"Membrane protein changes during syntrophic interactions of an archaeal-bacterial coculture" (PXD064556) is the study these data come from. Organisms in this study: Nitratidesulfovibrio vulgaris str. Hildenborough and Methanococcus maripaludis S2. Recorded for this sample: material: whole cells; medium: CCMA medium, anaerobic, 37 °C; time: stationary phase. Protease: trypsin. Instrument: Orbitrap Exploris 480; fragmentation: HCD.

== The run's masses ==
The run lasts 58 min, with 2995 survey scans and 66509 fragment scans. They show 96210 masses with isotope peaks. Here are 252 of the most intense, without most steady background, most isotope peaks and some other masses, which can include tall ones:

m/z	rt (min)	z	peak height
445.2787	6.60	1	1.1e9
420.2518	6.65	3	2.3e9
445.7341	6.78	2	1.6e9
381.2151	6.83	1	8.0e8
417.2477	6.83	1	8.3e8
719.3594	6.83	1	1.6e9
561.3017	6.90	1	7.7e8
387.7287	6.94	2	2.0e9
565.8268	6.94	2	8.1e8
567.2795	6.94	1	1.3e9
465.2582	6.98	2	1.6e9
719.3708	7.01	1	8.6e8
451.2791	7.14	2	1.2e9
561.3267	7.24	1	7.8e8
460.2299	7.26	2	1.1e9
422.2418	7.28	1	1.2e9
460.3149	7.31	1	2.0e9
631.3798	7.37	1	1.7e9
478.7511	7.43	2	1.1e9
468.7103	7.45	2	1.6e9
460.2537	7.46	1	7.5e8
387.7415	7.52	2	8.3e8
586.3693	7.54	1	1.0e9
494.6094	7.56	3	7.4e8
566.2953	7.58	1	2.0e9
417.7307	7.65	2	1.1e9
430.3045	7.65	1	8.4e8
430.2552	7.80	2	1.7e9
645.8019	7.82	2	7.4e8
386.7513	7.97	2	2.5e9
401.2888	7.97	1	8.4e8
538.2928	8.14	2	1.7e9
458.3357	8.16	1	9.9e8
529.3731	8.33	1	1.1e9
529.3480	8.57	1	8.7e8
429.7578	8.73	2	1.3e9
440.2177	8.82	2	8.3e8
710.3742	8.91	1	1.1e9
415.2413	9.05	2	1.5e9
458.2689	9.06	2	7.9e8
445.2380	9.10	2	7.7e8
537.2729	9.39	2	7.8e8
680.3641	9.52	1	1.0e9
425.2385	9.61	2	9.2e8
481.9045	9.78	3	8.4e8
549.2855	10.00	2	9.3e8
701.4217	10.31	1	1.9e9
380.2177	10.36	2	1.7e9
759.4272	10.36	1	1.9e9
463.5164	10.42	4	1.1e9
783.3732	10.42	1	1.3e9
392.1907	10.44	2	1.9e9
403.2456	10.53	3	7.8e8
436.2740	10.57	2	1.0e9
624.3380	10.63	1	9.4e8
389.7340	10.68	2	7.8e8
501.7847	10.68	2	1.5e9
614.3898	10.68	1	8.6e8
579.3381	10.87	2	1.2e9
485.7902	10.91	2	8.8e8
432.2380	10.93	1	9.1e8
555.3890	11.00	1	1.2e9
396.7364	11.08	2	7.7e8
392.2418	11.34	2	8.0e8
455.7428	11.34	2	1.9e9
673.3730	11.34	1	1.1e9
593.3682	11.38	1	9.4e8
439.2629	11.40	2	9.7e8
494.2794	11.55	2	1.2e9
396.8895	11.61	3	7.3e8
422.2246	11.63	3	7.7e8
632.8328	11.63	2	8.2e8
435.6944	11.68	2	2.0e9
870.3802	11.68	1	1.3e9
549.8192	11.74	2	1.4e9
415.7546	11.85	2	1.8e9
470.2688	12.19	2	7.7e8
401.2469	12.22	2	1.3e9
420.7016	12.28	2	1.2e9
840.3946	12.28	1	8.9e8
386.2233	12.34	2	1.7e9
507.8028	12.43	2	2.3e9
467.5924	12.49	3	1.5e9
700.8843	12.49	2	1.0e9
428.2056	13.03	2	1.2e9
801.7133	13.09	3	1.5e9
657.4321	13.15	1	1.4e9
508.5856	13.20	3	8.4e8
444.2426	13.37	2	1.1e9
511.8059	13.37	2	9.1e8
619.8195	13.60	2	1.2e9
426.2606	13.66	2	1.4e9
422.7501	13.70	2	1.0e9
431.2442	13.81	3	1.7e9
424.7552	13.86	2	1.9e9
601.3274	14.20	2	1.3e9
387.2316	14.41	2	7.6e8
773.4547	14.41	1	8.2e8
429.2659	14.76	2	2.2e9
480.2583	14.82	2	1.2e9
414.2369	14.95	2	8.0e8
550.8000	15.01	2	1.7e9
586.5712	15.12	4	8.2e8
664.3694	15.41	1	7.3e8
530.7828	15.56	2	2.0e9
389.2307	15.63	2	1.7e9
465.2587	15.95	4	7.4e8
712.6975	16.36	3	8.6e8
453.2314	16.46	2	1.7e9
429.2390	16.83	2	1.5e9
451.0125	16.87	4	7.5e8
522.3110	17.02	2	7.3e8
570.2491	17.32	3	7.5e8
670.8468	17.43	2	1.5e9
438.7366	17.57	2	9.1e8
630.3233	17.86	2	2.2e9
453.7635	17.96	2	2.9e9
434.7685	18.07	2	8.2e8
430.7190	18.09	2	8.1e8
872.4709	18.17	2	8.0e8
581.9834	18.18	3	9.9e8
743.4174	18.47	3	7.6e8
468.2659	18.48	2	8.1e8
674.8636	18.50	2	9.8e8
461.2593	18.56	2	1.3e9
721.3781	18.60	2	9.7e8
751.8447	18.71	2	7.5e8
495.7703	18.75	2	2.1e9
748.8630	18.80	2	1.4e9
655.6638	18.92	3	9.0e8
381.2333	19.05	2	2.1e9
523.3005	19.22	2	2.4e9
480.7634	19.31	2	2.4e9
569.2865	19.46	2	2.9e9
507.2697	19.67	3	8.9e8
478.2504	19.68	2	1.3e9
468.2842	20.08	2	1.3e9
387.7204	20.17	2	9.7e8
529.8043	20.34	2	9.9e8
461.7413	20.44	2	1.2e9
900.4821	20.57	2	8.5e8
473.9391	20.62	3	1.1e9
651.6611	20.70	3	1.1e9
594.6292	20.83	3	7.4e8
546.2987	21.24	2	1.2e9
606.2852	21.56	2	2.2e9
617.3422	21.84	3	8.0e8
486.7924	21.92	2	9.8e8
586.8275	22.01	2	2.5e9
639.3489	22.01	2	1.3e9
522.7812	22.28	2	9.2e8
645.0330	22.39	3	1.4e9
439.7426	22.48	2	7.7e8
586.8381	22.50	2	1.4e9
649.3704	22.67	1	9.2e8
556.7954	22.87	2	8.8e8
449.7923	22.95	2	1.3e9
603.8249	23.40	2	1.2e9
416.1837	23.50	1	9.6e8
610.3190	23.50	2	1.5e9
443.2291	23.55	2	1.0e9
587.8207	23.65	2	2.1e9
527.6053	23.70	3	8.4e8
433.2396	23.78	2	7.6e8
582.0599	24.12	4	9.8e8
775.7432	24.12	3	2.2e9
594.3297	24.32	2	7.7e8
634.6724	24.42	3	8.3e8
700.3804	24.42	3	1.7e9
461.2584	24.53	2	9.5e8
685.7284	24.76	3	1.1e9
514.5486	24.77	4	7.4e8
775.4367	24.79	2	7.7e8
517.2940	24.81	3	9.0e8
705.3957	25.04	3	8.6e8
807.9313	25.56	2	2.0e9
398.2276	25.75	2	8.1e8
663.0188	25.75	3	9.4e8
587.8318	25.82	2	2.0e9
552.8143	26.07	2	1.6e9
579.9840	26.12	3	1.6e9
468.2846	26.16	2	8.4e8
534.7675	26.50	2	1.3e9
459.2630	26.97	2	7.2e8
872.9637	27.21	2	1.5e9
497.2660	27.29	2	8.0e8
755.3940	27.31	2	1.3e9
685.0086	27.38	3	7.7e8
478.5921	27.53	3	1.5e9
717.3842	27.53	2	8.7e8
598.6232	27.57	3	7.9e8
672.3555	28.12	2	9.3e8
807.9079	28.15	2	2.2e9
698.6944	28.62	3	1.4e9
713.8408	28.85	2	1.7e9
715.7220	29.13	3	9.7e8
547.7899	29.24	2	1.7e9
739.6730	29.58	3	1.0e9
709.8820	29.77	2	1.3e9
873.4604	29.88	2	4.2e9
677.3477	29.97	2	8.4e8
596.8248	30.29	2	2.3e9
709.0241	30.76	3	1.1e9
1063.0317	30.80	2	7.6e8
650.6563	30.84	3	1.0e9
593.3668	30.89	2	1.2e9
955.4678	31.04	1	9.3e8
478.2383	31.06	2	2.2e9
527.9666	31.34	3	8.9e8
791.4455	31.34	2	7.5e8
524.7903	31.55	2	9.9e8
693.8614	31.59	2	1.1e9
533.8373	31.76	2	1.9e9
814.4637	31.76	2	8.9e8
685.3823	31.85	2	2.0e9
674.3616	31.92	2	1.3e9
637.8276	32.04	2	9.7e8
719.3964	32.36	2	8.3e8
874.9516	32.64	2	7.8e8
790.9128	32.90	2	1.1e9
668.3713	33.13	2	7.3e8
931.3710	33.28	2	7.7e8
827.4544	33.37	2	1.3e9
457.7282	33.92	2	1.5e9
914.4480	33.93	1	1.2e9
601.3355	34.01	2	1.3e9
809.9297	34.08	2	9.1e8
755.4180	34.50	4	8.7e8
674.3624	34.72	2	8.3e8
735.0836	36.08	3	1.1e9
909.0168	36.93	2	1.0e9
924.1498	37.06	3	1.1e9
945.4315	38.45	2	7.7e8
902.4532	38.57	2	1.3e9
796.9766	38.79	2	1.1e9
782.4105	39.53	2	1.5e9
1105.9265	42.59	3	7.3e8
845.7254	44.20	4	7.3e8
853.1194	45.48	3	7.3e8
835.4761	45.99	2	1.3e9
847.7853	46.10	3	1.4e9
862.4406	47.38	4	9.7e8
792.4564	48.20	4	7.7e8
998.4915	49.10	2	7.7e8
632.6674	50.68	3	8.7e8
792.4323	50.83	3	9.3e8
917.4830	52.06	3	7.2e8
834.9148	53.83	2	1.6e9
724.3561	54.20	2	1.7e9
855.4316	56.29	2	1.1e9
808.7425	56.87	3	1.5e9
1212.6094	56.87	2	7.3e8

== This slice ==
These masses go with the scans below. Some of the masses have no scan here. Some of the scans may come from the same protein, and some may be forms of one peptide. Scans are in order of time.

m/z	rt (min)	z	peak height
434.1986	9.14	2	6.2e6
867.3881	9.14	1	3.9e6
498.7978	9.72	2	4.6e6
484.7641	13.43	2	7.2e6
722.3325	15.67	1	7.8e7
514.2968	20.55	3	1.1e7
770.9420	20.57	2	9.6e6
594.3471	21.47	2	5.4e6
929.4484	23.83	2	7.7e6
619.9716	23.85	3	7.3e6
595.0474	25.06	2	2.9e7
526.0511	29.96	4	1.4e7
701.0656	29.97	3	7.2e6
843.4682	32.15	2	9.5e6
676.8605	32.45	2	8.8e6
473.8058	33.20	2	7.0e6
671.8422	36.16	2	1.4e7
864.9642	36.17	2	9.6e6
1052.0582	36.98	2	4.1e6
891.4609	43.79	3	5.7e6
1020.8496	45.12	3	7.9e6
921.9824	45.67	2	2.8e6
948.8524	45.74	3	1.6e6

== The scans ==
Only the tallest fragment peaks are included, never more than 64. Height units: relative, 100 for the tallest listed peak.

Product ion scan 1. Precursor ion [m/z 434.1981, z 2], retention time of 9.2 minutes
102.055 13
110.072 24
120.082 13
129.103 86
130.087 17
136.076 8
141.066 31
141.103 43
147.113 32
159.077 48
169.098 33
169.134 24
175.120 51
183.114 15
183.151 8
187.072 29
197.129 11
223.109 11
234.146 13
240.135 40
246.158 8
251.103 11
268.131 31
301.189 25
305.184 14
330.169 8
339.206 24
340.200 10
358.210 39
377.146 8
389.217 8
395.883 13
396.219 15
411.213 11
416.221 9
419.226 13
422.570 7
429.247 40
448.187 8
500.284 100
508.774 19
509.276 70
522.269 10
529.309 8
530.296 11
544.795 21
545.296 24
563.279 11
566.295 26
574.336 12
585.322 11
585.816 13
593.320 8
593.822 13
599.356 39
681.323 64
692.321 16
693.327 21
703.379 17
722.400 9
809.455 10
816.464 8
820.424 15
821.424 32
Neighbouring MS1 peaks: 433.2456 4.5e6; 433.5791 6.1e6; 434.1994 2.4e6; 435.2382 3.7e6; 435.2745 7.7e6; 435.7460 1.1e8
Ion assignments:
102.055  imm. E
120.082  imm. F
129.103  y1-H2O+
130.087  y1-NH3+
147.113  y1+
159.077  a2+
187.072  b2+
234.146  y2+
305.184  y3+
419.226  y4+
566.295  y5+
681.323  y6+
Sequence: GEDFNASK (99%)
Further peaks fit a co-eluting peptide: LQDKIEGKVDR [z=3] - y1+ 175.120, y3+ 389.217, y5+ 574.336, y6+ 703.379, y7+ 816.464

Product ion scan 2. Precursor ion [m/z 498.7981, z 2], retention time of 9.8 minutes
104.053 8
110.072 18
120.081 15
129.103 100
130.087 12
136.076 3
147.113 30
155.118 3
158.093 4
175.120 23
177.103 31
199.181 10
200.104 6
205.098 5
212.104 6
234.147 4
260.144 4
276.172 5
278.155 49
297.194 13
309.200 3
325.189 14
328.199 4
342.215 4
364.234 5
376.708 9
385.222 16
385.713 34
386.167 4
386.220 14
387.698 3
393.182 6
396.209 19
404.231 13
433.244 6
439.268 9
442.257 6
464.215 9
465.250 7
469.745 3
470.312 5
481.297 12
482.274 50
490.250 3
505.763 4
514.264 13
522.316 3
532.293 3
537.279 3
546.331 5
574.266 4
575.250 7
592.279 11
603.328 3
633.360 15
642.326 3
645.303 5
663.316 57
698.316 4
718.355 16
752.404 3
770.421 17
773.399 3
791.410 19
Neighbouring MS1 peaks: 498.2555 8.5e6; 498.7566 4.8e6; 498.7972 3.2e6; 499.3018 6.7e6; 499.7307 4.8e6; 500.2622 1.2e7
Ion assignments:
110.072  imm. H
129.103  y1-H2O+
130.087  y1-NH3+
147.113  y1+
199.181  a2+
234.147  y2+
364.234  b3+
376.708  y7-H2O++
385.713  y7++
433.244  y4+
442.257  y8++
546.331  y5+
633.360  y6+
752.404  y7-H2O+
770.421  y7+
Sequence: IIHSLAQSK (99%)

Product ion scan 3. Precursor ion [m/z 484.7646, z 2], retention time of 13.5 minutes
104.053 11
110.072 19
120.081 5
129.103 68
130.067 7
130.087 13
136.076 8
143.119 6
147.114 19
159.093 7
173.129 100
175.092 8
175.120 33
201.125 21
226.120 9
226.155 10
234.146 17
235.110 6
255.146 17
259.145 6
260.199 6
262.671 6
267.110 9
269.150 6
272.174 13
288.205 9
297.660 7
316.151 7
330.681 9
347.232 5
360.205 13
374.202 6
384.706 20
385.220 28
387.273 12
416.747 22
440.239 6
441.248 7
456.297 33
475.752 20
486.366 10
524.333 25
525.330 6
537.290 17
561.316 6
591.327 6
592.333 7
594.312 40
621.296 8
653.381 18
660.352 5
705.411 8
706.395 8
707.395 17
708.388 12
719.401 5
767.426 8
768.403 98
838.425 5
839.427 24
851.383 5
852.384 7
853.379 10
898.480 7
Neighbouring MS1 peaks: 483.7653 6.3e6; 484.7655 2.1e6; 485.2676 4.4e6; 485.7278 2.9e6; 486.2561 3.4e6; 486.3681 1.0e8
Ion assignments:
110.072  imm. H
173.129  a2+
175.120  y1+
201.125  b2+
262.671  y4++
288.205  y2+
316.151  b3+
384.706  y6++
387.273  y3+
441.248  y7++
524.333  y4+
653.381  y5+
768.403  y6+
Sequence: SIDEHVLR (99%)

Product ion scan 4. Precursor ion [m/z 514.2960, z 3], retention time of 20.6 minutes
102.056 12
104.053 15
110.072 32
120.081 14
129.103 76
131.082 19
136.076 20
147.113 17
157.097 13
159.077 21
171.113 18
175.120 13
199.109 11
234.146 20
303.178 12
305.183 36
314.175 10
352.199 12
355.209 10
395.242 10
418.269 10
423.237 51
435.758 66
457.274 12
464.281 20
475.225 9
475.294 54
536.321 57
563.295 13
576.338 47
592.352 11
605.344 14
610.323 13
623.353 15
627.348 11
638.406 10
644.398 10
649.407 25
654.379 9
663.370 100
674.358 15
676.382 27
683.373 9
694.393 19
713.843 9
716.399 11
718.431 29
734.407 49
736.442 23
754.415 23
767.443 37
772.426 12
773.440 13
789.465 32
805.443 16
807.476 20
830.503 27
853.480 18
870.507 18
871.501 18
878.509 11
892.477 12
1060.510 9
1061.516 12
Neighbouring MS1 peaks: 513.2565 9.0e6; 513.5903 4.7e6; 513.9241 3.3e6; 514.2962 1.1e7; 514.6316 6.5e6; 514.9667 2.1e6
Ion assignments:
110.072  imm. H
129.103  y1-H2O+
131.082  int SA-CO
147.113  y1+
159.077  int SA
171.113  int GI
234.146  y2+
305.183  y3+
352.199  b3+
395.242  a4+
418.269  y4+
423.237  b4+
475.294  y5+
536.321  b5+
576.338  y6+
649.407  b6+
663.370  y7+
716.399  y8-H2O+
718.431  b7-H2O+
734.407  y8+
736.442  b7+
789.465  b8-H2O+
805.443  y9+
807.476  b8+
878.509  b9+
892.477  y10+
Sequence: ITHAILSAASTGIASK (99%)

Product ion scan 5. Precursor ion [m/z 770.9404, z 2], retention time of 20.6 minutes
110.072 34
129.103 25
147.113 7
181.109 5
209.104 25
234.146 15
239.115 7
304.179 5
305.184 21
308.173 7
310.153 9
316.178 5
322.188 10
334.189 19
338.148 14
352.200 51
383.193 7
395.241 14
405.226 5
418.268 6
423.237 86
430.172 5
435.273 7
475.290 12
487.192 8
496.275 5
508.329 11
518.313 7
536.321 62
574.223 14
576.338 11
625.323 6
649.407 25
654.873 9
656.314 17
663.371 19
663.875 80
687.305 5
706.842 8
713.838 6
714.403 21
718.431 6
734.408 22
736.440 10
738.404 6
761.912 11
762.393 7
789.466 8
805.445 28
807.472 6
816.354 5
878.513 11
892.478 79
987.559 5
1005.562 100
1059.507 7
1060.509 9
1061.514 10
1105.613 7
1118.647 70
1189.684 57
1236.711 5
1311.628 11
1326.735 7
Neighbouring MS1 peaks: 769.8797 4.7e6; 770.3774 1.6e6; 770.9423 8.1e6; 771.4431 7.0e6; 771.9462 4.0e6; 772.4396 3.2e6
Same neutral mass as scan 4, in a different charge state and at about the same time. Shared peaks include scan 4's y3+, y4+, y5+, y6+, y7+, y8+, y9+ and y10+.
Ion assignments:
110.072  imm. H
129.103  y1-H2O+
147.113  y1+
181.109  int HA-CO
209.104  int HA
234.146  y2+
239.115  int TH
305.184  y3+
310.153  int THA
322.188  int HAI
334.189  b3-H2O+
352.200  b3+
395.241  a4+
405.226  b4-H2O+
418.268  y4+
423.237  b4+
435.273  int HAIL
475.290  y5+
508.329  a5+
518.313  b5-H2O+
536.321  b5+
576.338  y6+
649.407  b6+
654.873  y14-H2O++
663.371  y7+
663.875  y14++
714.403  y15++
718.431  b7-H2O+
734.408  y8+
736.440  b7+
789.466  b8-H2O+
805.445  y9+
807.472  b8+
878.513  b9+
892.478  y10+
987.559  y11-H2O+
1005.562  y11+
1105.613  b12-H2O+
1118.647  y12+
1189.684  y13+
1236.711  b13+
1326.735  y14+
Sequence: ITHAILSAASTGIASK (99%)

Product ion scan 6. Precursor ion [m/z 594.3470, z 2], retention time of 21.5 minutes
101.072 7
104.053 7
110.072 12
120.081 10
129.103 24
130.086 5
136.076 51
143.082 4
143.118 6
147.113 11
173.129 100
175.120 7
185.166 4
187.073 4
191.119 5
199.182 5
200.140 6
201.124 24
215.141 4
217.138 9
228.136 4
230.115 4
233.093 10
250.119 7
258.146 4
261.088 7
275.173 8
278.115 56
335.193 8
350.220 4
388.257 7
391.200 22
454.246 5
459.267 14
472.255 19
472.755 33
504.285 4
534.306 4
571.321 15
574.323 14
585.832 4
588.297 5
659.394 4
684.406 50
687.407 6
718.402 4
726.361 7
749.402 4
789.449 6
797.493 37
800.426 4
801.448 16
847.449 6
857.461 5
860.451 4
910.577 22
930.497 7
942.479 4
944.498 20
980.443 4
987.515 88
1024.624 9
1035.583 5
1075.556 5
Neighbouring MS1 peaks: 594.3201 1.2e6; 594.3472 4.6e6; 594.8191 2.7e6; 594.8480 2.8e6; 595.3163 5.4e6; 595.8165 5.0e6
Ion assignments:
110.072  imm. H
129.103  y1-H2O+
130.086  y1-NH3+
136.076  imm. Y
147.113  y1+
250.119  a2+
261.088  b2-NH3+
278.115  b2+
335.193  y3+
350.220  int IVH
391.200  b3+
454.246  y4-H2O+
472.255  y4+
504.285  b4+
571.321  y5+
585.832  precursor-NH3++
684.406  y6+
797.493  y7+
910.577  y8+
1024.624  y9+
Sequence: YNLIIVHSTK (99%)
Further peaks fit a co-eluting peptide: TVGENLDALGAK [z=2] - b2+ 201.124, b3+ 258.146, y3+ 275.173, y4+ 388.257, y6+ 574.323, y7+ 687.407, y8+ 801.448, y9+ 930.497, y10+ 987.515

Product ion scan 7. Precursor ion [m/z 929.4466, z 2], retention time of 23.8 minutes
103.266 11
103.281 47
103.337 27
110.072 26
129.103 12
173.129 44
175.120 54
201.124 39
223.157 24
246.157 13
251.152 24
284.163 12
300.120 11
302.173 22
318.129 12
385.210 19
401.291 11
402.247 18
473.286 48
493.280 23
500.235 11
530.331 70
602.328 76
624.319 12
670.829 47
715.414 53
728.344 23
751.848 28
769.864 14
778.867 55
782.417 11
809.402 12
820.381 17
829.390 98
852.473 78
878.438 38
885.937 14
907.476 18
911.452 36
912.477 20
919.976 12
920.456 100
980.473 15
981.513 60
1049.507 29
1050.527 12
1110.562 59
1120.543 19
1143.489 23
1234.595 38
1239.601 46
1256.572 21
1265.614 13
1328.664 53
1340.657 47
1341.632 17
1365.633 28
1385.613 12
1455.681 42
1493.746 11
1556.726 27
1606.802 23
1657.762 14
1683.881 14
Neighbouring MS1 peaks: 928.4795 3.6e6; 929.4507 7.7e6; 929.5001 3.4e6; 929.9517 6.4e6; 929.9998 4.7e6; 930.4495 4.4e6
Ion assignments:
110.072  imm. H
173.129  a2+
175.120  y1+
201.124  b2+
223.157  int HI-CO
251.152  int HI
284.163  b3-H2O+
300.120  int TTD-H2O
302.173  b3+
318.129  int TTD
385.210  b4-H2O+
402.247  y3+
473.286  y4+
500.235  b5-H2O+
602.328  y5+
670.829  y11++
715.414  y6+
728.344  y12++
769.864  y13-H2O++
778.867  y13++
820.381  y14-H2O++
829.390  y14++
852.473  y7+
885.937  y15++
981.513  y8+
1110.562  y9+
1143.489  b10+
1239.601  y10+
1256.572  b11+
1340.657  y11+
1385.613  b12+
1455.681  y12+
1556.726  y13+
1657.762  y14+
Sequence: SLTTDTEEEHIEANLR (99%)
Further peaks fit a co-eluting peptide: LTASYAALREHDELLR [z=2] - y3+ 401.291, y4+ 530.331, y6+ 782.417, b12+ 1328.664, b15+ 1683.881

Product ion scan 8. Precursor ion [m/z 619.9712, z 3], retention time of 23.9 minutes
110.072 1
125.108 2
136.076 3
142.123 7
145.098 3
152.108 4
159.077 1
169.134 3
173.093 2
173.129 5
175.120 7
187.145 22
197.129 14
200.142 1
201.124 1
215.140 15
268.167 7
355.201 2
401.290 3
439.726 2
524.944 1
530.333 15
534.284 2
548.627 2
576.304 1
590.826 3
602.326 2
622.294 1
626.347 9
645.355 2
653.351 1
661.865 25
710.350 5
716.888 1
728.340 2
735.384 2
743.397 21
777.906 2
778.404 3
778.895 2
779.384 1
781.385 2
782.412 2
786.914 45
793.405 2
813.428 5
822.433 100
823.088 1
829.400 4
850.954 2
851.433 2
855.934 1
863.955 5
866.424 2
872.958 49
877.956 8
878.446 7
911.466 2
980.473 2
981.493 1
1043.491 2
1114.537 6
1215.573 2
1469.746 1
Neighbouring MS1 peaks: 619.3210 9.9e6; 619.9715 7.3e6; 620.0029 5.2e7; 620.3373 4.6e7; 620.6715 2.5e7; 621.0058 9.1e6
Same neutral mass as scan 7, at another charge and at about the same time. The peaks in common include scan 7's b2+, y1+, y5+, y12++ and y14++.
Ion assignments:
110.072  imm. H
173.129  a2+
175.120  y1+
201.124  b2+
602.326  y5+
728.340  y12++
829.400  y14++
Sequence: SLTTDTEEEHIEANLR (70%); alternatively LLEHMNAGNPASTFEAR (15%)
The evidence is split between these peptides.
Further peaks fit a co-eluting peptide: LTASYAALREHDELLR [z=3] - b2+ 215.140, y3+ 401.290, y4+ 530.333, y5+ 645.355, y7+ 911.466

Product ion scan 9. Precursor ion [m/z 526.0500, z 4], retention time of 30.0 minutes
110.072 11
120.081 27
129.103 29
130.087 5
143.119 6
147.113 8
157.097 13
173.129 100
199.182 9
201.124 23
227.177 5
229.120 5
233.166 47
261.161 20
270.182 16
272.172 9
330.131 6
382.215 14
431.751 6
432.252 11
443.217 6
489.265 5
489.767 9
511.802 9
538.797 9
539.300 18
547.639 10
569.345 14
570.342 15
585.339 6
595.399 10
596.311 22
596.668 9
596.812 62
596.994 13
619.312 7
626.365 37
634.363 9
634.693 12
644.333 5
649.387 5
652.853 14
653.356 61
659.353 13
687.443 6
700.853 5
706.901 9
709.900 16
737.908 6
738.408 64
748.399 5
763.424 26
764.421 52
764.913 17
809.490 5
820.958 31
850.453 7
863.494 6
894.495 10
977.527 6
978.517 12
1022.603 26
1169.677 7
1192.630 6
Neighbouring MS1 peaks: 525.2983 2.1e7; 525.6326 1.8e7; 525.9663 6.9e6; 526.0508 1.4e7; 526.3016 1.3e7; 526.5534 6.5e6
Ion assignments:
110.072  imm. H
120.081  imm. F
129.103  y1-H2O+
130.087  y1-NH3+
147.113  y1+
173.129  a2+
201.124  b2+
511.802  y9++
547.639  y14+++
585.339  y10++
596.668  y15+++
634.363  y16+++
634.693  y16+++ 13C
649.387  y11++
687.443  y6+
706.901  y12++
764.421  y13++
820.958  y14++
894.495  y15++
1022.603  y9+
1169.677  y10+
Sequence: SILFIDDKFPTHADLLKK (99%)
Further peaks fit a co-eluting peptide: VGLLDVDVHGPSIPR [z=3] - b2+ 157.097, b3+ 270.182, y2+ 272.172, y5+ 569.345, y6+ 626.365, y7+ 763.424, y9+ 977.527

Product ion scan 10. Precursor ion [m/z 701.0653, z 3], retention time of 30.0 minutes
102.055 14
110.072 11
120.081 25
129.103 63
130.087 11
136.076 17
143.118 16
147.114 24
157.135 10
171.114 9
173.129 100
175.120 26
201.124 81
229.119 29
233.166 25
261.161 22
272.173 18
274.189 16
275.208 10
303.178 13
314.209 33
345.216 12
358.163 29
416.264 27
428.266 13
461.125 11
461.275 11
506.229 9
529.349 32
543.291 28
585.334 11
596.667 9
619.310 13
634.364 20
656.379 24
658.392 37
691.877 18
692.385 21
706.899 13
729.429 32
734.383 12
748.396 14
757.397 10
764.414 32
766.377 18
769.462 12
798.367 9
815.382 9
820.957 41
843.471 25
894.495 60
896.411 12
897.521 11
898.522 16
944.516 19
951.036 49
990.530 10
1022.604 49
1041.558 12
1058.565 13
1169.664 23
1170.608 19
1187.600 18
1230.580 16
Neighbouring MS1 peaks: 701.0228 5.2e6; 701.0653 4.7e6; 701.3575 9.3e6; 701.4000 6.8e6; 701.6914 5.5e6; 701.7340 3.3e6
The same neutral mass as scan 9, at another charge and at about the same time. Shared peaks include that scan's y9+, y10+, y10++, y12++, y13++, y14++, y15++ and y15+++.
Ion assignments:
110.072  imm. H
120.081  imm. F
129.103  y1-H2O+
130.087  y1-NH3+
147.114  y1+
173.129  a2+
201.124  b2+
233.166  int LF-CO
261.161  int LF
275.208  y2+
314.209  b3+
461.275  b4+
506.229  int DDKF
585.334  y10++
596.667  y15+++
706.899  y12++
734.383  b13-H2O++
764.414  y13++
820.957  y14++
894.495  y15++
951.036  y16++
1022.604  y9+
1169.664  y10+
Sequence: SILFIDDKFPTHADLLKK (99%)
Further peaks fit a co-eluting peptide: LDEIENTVENTNAEIIQR [z=3] - y1+ 175.120, b2+ 229.119, y2+ 303.178, b3+ 358.163, y3+ 416.264, y4+ 529.349, y5+ 658.392, y6+ 729.429, b7+ 815.382, y7+ 843.471, y8+ 944.516, y9+ 1058.565, y10+ 1187.600

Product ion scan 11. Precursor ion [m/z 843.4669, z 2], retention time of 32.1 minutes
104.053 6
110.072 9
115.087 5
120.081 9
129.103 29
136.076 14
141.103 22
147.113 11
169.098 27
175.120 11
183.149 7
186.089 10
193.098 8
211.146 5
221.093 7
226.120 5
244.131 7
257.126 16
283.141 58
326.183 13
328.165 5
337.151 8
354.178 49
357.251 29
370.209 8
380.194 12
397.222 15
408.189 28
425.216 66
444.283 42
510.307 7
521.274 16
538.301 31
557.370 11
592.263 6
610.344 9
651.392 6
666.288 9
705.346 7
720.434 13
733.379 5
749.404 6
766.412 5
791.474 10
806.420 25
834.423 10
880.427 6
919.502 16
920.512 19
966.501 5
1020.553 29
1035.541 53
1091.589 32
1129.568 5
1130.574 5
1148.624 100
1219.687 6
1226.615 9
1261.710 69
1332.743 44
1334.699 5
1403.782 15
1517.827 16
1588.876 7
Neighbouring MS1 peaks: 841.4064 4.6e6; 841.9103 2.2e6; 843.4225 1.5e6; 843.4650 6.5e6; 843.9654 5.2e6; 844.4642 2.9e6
Ion assignments:
129.103  y1-H2O+
136.076  imm. Y
141.103  a2+
147.113  y1+
169.098  b2+
183.149  int PI-CO
186.089  int AN
211.146  int PI
257.126  int ANA
283.141  b3+
326.183  a4+
328.165  int ANAA
337.151  b4-NH3+
354.178  b4+
357.251  y3+
370.209  int NAAI
397.222  a5+
408.189  b5-NH3+
425.216  b5+
444.283  y4+
510.307  a6+
521.274  b6-NH3+
538.301  b6+
557.370  y5+
720.434  y6+
766.412  b8+
791.474  y7+
920.512  y8+
966.501  b10+
1035.541  y9+
1129.568  b11+
1130.574  b11+ 13C
1148.624  y10+
1261.710  y11+
1332.743  y12+
1403.782  y13+
1517.827  y14+
1588.876  y15+
Sequence: PANAAIIDEAYISPIK (99%)

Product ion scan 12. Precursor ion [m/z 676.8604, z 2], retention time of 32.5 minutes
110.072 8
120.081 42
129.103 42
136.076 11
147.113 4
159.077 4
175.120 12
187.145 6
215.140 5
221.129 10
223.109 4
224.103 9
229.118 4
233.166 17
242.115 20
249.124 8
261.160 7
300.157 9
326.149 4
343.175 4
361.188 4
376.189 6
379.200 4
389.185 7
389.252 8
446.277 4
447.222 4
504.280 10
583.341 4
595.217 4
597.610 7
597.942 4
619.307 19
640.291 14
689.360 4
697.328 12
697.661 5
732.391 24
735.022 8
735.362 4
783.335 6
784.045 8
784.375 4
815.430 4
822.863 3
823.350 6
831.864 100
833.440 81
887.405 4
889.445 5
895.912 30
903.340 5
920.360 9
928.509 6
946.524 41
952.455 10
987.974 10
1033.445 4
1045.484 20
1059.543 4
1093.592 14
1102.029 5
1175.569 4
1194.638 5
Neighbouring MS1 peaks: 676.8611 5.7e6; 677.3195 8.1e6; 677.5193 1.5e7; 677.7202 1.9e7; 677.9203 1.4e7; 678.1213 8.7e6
Ion assignments:
120.081  imm. F
159.077  b2+
175.120  y1+
242.115  b3-H2O+
389.185  b4-H2O+
389.252  y3+
504.280  y4+
619.307  y5+
732.391  y6+
815.430  y7-H2O+
833.440  y7+
928.509  y8-H2O+
946.524  y8+
1093.592  y9+
1194.638  y10+
Sequence: GTTFLTIDDTIR (99%)

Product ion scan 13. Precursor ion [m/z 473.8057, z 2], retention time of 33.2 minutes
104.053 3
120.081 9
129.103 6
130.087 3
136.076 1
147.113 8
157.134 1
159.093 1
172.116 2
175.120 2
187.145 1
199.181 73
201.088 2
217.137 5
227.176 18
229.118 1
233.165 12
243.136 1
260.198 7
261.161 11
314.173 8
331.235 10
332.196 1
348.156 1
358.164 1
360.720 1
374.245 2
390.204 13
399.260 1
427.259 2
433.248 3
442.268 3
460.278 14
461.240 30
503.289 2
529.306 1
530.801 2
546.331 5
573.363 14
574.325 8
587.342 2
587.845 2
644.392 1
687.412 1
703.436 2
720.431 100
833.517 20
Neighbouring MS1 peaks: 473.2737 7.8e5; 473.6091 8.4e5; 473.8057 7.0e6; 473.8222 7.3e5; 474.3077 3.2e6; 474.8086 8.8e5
Ion assignments:
120.081  imm. F
129.103  y1-H2O+
130.087  y1-NH3+
147.113  y1+
199.181  a2+
201.088  int EA
227.176  b2+
233.165  int IF-CO
243.136  int IE
260.198  y2+
261.161  int IF
314.173  int IEA
331.235  y3+
360.720  y6++
374.245  b3+
390.204  int FIE
427.259  int IEAI
442.268  y4-H2O+
460.278  y4+
461.240  int FIEA
503.289  int IFIE
573.363  y5+
687.412  b6+
720.431  y6+
833.517  y7+
Sequence: IIFIEAIK (99%)

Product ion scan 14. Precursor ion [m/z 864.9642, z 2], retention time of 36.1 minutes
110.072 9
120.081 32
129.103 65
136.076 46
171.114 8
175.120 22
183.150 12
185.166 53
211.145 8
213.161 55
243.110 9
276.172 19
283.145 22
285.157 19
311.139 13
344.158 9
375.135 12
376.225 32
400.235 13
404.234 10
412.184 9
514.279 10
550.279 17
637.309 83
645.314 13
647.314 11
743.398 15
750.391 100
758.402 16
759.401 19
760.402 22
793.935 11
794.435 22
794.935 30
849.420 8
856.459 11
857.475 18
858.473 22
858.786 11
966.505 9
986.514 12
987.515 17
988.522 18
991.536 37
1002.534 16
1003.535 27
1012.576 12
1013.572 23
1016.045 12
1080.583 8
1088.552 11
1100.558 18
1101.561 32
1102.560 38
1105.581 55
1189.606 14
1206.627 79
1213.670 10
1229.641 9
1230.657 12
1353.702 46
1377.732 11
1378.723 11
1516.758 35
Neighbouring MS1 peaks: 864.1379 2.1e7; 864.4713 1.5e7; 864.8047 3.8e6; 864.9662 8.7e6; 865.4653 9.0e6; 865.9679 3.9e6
Ion assignments:
120.081  imm. F
136.076  imm. Y
175.120  y1+
185.166  a2+
213.161  b2+
243.110  int NQ
283.145  int YF-CO
311.139  int YF
344.158  int TNQ
376.225  b3+
550.279  y4+
637.309  y5+
750.391  y6+
849.420  b7-NH3+
991.536  y8+
1088.552  y9-NH3+
1105.581  y9+
1189.606  y10-NH3+
1206.627  y10+
1353.702  y11+
1516.758  y12+
Sequence: VIYFTNQIISNNFR (99%)

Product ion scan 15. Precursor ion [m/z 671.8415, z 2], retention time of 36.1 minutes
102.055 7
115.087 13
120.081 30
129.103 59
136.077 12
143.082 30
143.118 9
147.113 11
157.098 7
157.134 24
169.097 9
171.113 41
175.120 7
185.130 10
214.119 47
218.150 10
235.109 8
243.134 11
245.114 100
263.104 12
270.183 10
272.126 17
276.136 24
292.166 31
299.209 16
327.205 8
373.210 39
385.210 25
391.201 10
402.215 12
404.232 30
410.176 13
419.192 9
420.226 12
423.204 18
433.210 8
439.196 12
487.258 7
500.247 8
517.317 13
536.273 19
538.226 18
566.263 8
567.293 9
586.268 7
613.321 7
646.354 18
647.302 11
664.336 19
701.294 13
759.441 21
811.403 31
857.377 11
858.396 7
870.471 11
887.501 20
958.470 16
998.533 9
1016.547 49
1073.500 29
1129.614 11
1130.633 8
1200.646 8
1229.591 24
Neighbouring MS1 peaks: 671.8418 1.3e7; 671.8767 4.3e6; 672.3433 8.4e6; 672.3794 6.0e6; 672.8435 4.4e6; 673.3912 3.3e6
Ion assignments:
102.055  imm. E
120.081  imm. F
136.077  imm. Y
143.118  a2+
171.113  b2+
245.114  y2+
270.183  b3+
272.126  int GVD
373.210  y3+
385.210  b4+
410.176  int DFF
419.192  int GVDF
420.226  int QYK
423.204  int FFQ
536.273  y4+
567.293  int FQYK
586.268  int FFQY
647.302  y5-NH3+
664.336  y5+
811.403  y6+
958.470  y7+
1073.500  y8+
1229.591  y10+
Sequence: IGVDFFQYKPE (99%)

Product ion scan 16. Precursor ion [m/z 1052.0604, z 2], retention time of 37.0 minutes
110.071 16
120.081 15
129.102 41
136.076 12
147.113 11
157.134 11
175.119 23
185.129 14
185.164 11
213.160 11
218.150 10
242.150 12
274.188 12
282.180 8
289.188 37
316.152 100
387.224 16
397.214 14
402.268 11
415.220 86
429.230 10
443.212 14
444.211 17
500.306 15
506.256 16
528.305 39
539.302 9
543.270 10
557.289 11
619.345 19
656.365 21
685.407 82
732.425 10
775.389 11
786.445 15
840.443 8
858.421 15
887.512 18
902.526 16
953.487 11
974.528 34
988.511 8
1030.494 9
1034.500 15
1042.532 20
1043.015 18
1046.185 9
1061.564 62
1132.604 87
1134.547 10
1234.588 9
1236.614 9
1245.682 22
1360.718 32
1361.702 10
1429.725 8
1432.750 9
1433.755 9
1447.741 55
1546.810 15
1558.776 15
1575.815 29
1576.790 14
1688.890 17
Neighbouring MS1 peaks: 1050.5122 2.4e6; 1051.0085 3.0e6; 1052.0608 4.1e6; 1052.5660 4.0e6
Ion assignments:
129.102  y1-H2O+
147.113  y1+
157.134  int IA-CO
185.129  int IA
185.164  int LV-CO
213.160  int LV
218.150  y2+
242.150  int LQ
289.188  y3+
316.152  b3+
387.224  a4+
397.214  b4-H2O+
402.268  y4+
415.220  b4+
444.211  int LQSD
500.306  a5+
528.305  b5+
539.302  int PWIAA
656.365  b6+
685.407  y6+
786.445  y7+
858.421  b8+
887.512  y8+
953.487  b9-H2O+
974.528  y9+
1042.532  b10+
1061.564  y10+
1132.604  y11+
1245.682  y12+
1360.718  y13+
1429.725  y14-H2O+
1447.741  y14+
1558.776  y15-NH3+
1575.815  y15+
1688.890  y16+
Sequence: SDLVLQSDIASSTTPWIAAK (99%)

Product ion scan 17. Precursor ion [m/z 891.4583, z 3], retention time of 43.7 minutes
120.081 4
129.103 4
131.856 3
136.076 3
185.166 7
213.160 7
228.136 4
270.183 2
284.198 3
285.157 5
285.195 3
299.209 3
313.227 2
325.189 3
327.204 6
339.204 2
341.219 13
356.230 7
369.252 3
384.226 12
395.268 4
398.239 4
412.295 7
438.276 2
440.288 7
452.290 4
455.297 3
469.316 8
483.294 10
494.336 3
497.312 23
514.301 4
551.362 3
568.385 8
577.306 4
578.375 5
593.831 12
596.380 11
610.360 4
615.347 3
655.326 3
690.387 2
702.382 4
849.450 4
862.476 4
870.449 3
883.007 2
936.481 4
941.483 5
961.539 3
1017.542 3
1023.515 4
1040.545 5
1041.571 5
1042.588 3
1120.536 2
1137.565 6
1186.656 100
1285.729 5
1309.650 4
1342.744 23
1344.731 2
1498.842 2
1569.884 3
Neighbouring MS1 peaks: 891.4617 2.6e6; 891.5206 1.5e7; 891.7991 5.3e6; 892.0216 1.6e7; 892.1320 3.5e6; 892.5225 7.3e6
Ion assignments:
120.081  imm. F
136.076  imm. Y
514.301  y4+
615.347  y5+
655.326  b11++
702.382  y6+
849.450  y7+
936.481  y8+
1017.542  b9+
1023.515  y9+
1120.536  y10-NH3+
1137.565  y10+
1309.650  b11+
Sequence: FANISKENIYEILNSSFSTPEIR (90%)
Further peaks fit a co-eluting peptide: IVAGVGVPQVTAIMEAVK [z=2] - b2+ 213.160, b3+ 284.198, b4+ 341.219, b5+ 440.288, b6+ 497.312, y5+ 577.306, b7+ 596.380, y6+ 690.387, y8+ 862.476, y9+ 961.539, y11+ 1186.656, y12+ 1285.729, y13+ 1342.744, y15+ 1498.842, y16+ 1569.884

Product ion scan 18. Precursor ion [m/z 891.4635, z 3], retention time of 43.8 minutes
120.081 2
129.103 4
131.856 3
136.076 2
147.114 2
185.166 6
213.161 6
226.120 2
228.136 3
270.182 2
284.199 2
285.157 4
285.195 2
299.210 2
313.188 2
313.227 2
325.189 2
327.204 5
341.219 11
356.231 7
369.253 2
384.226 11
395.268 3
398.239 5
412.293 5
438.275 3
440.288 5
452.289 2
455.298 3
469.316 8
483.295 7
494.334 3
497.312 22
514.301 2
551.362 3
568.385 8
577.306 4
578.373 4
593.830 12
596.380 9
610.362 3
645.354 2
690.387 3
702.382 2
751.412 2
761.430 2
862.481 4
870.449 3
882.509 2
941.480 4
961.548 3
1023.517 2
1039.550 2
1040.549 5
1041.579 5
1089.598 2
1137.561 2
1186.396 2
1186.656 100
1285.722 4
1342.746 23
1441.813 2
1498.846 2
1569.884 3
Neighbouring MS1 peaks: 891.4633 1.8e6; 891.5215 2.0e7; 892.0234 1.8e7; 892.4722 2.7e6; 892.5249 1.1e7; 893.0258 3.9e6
Same precursor as scan 17 and at about the same time. Shared peaks include scan 17's y4+, y6+, y9+ and y10+.
Ion assignments:
120.081  imm. F
136.076  imm. Y
514.301  y4+
702.382  y6+
1023.517  y9+
1137.561  y10+
Sequence: FANISKENIYEILNSSFSTPEIR (60%)
Further peaks fit a co-eluting peptide: IVAGVGVPQVTAIMEAVK [z=2] - y1+ 147.114, b2+ 213.161, b3+ 284.199, b4+ 341.219, b5+ 440.288, b6+ 497.312, b7+ 596.380, y6+ 690.387, y10+ 1089.598, y11+ 1186.656, y12+ 1285.722, y13+ 1342.746, y14+ 1441.813

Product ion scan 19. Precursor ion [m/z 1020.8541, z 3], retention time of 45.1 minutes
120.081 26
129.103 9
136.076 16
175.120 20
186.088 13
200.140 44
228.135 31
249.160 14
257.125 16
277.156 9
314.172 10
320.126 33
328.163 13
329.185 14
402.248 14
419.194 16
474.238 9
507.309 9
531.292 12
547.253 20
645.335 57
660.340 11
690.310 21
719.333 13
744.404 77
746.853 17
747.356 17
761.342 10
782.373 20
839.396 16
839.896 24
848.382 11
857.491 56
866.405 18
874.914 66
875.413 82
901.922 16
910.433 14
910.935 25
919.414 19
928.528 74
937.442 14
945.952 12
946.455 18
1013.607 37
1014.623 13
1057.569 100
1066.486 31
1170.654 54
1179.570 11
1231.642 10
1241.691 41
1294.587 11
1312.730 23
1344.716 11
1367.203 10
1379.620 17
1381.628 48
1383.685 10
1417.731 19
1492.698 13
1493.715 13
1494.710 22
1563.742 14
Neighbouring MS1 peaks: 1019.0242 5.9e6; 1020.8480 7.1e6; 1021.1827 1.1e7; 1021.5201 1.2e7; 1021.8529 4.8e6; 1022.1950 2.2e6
Ion assignments:
136.076  imm. Y
175.120  y1+
186.088  int AN
200.140  a2+
228.135  b2+
257.125  int ANA
314.172  int ELA
328.163  int ANAA
329.185  b3+
402.248  y3+
474.238  b4-H2O+
531.292  y4+
645.335  y5+
690.310  b11++
744.404  y6+
746.853  b12++
747.356  b12++ 13C
782.373  b13++
839.396  b14++
839.896  b14++ 13C
857.491  y7+
866.405  b15-NH3++
874.914  b15++
875.413  b15++ 13C
901.922  b16-NH3++
910.433  b16++
910.935  b16++ 13C
928.528  y8+
937.442  b17-NH3++
945.952  b17++
946.455  b17++ 13C
1057.569  y9+
1170.654  y10+
1241.691  y11+
1312.730  y12+
1379.620  b11+
1492.698  b12+
1563.742  b13+
Sequence: NITYENTEREELANAAAIEAIVNENIR (99%)

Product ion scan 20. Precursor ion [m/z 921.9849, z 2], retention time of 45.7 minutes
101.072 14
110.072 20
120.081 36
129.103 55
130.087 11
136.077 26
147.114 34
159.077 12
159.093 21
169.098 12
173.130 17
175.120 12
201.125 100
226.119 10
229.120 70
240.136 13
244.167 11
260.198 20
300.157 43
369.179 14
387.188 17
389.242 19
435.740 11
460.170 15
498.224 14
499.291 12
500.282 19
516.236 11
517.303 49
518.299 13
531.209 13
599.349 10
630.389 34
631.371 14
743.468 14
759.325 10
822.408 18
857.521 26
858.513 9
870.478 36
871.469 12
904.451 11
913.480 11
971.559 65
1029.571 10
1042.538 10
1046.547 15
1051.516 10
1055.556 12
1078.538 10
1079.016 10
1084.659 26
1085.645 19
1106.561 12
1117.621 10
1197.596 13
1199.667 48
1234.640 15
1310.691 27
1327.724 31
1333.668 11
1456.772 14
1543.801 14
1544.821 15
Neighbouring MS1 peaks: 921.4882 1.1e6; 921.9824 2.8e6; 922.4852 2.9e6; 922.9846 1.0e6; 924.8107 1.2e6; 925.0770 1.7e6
Ion assignments:
101.072  imm. Q
129.103  y1-H2O+
130.087  y1-NH3+
147.114  y1+
159.077  int AS
201.125  a2+
229.120  b2+
260.198  y2+
300.157  b3+
369.179  b4-H2O+
387.188  b4+
389.242  y3+
460.170  int SEQD
498.224  b5-H2O+
499.291  y4-H2O+
500.282  y4-NH3+
516.236  b5+
517.303  y4+
630.389  y5+
743.468  y6+
759.325  b7+
857.521  y7+
913.480  precursor-NH3++
971.559  y8+
1084.659  y9+
1199.667  y10+
1310.691  y11-NH3+
1327.724  y11+
1456.772  y12+
1543.801  y13+
Sequence: DIASEQDINNLIQELK (99%)

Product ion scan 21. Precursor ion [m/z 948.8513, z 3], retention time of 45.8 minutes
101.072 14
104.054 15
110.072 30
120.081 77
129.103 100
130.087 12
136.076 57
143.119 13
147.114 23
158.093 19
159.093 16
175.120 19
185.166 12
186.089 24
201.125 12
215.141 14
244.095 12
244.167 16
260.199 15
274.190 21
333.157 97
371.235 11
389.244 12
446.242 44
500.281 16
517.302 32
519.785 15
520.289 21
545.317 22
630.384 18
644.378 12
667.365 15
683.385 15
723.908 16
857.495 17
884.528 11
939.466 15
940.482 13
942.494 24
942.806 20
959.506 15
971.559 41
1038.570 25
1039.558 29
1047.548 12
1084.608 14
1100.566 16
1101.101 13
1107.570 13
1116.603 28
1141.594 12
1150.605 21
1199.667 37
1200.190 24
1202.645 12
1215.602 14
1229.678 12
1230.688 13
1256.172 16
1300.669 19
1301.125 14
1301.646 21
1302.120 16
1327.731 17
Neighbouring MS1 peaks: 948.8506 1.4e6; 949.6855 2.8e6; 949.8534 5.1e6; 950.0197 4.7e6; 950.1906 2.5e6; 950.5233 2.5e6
Ion assignments:
101.072  imm. Q
120.081  imm. F
129.103  y1-H2O+
130.087  y1-NH3+
147.114  y1+
158.093  a2+
186.089  b2+
201.125  int VT
244.095  int QD
260.199  y2+
333.157  b3+
371.235  y3-H2O+
389.244  y3+
446.242  b4+
500.281  y4-NH3+
517.302  y4+
545.317  b5+
630.384  y5+
644.378  b6+
857.495  y7+
942.494  precursor-H2O+++
971.559  y8+
1100.566  y19++
1107.570  b20++
1116.603  b10+
1141.594  y20-NH3++
1199.667  y10+
1229.678  b11+
1230.688  b11+ 13C
1256.172  y22++
1327.731  y11+
Sequence: NAFIVVTQKDIASEQDINNLIQELK isolated at M+1 (98%)

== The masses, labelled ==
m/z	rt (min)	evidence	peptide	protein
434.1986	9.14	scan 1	GEDFNASK	Response receiver domain-containing protein (Q72B88)
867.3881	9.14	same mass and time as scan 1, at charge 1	GEDFNASK	Response receiver domain-containing protein (Q72B88)
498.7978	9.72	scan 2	IIHSLAQSK	Response receiver domain-containing protein (Q72B88)
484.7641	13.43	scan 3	SIDEHVLR	Response receiver domain-containing protein (Q72B88)
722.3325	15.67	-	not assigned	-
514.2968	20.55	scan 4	ITHAILSAASTGIASK	Response receiver domain-containing protein (Q72B88)
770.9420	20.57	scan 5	ITHAILSAASTGIASK	Response receiver domain-containing protein (Q72B88)
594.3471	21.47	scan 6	YNLIIVHSTK	Response receiver domain-containing protein (Q72B88)
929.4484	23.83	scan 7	SLTTDTEEEHIEANLR	Response receiver domain-containing protein (Q72B88)
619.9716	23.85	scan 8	SLTTDTEEEHIEANLR (uncertain)	Response receiver domain-containing protein (Q72B88), if the peptide is right
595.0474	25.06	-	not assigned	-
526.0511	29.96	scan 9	SILFIDDKFPTHADLLKK	Response receiver domain-containing protein (Q72B88)
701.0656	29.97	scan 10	SILFIDDKFPTHADLLKK	Response receiver domain-containing protein (Q72B88)
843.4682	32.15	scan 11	PANAAIIDEAYISPIK	Response receiver domain-containing protein (Q72B88)
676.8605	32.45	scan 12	GTTFLTIDDTIR	Response receiver domain-containing protein (Q72B88)
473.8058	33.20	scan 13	IIFIEAIK	Response receiver domain-containing protein (Q72B88)
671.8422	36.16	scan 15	IGVDFFQYKPE	Response receiver domain-containing protein (Q72B88)
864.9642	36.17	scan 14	VIYFTNQIISNNFR	Response receiver domain-containing protein (Q72B88)
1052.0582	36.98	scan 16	SDLVLQSDIASSTTPWIAAK	Response receiver domain-containing protein (Q72B88)
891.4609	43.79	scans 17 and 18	FANISKENIYEILNSSFSTPEIR	Response receiver domain-containing protein (Q72B88)
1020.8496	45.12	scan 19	NITYENTEREELANAAAIEAIVNENIR	Response receiver domain-containing protein (Q72B88)
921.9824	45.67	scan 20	DIASEQDINNLIQELK	Response receiver domain-containing protein (Q72B88)
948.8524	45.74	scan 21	NAFIVVTQKDIASEQDINNLIQELK isolated at M+1	Response receiver domain-containing protein (Q72B88)

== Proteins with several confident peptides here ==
- Scans 1, 2, 3, 4, 5, 6, 7, 9, 10, 11, 12, 13, 14, 15, 16, 17, 19, 20 and 21: 17 peptides of Response receiver domain-containing protein (DVU_1748, Q72B88, Nitratidesulfovibrio vulgaris). These scans cover residues 5-54, 86-93, 146-154, 156-165, 180-206, 231-244, 251-295, 313-335, 363-378, 458-473, 526-537 and 580-590 of its 590 residues. Scans 8 and 18 may belong here too.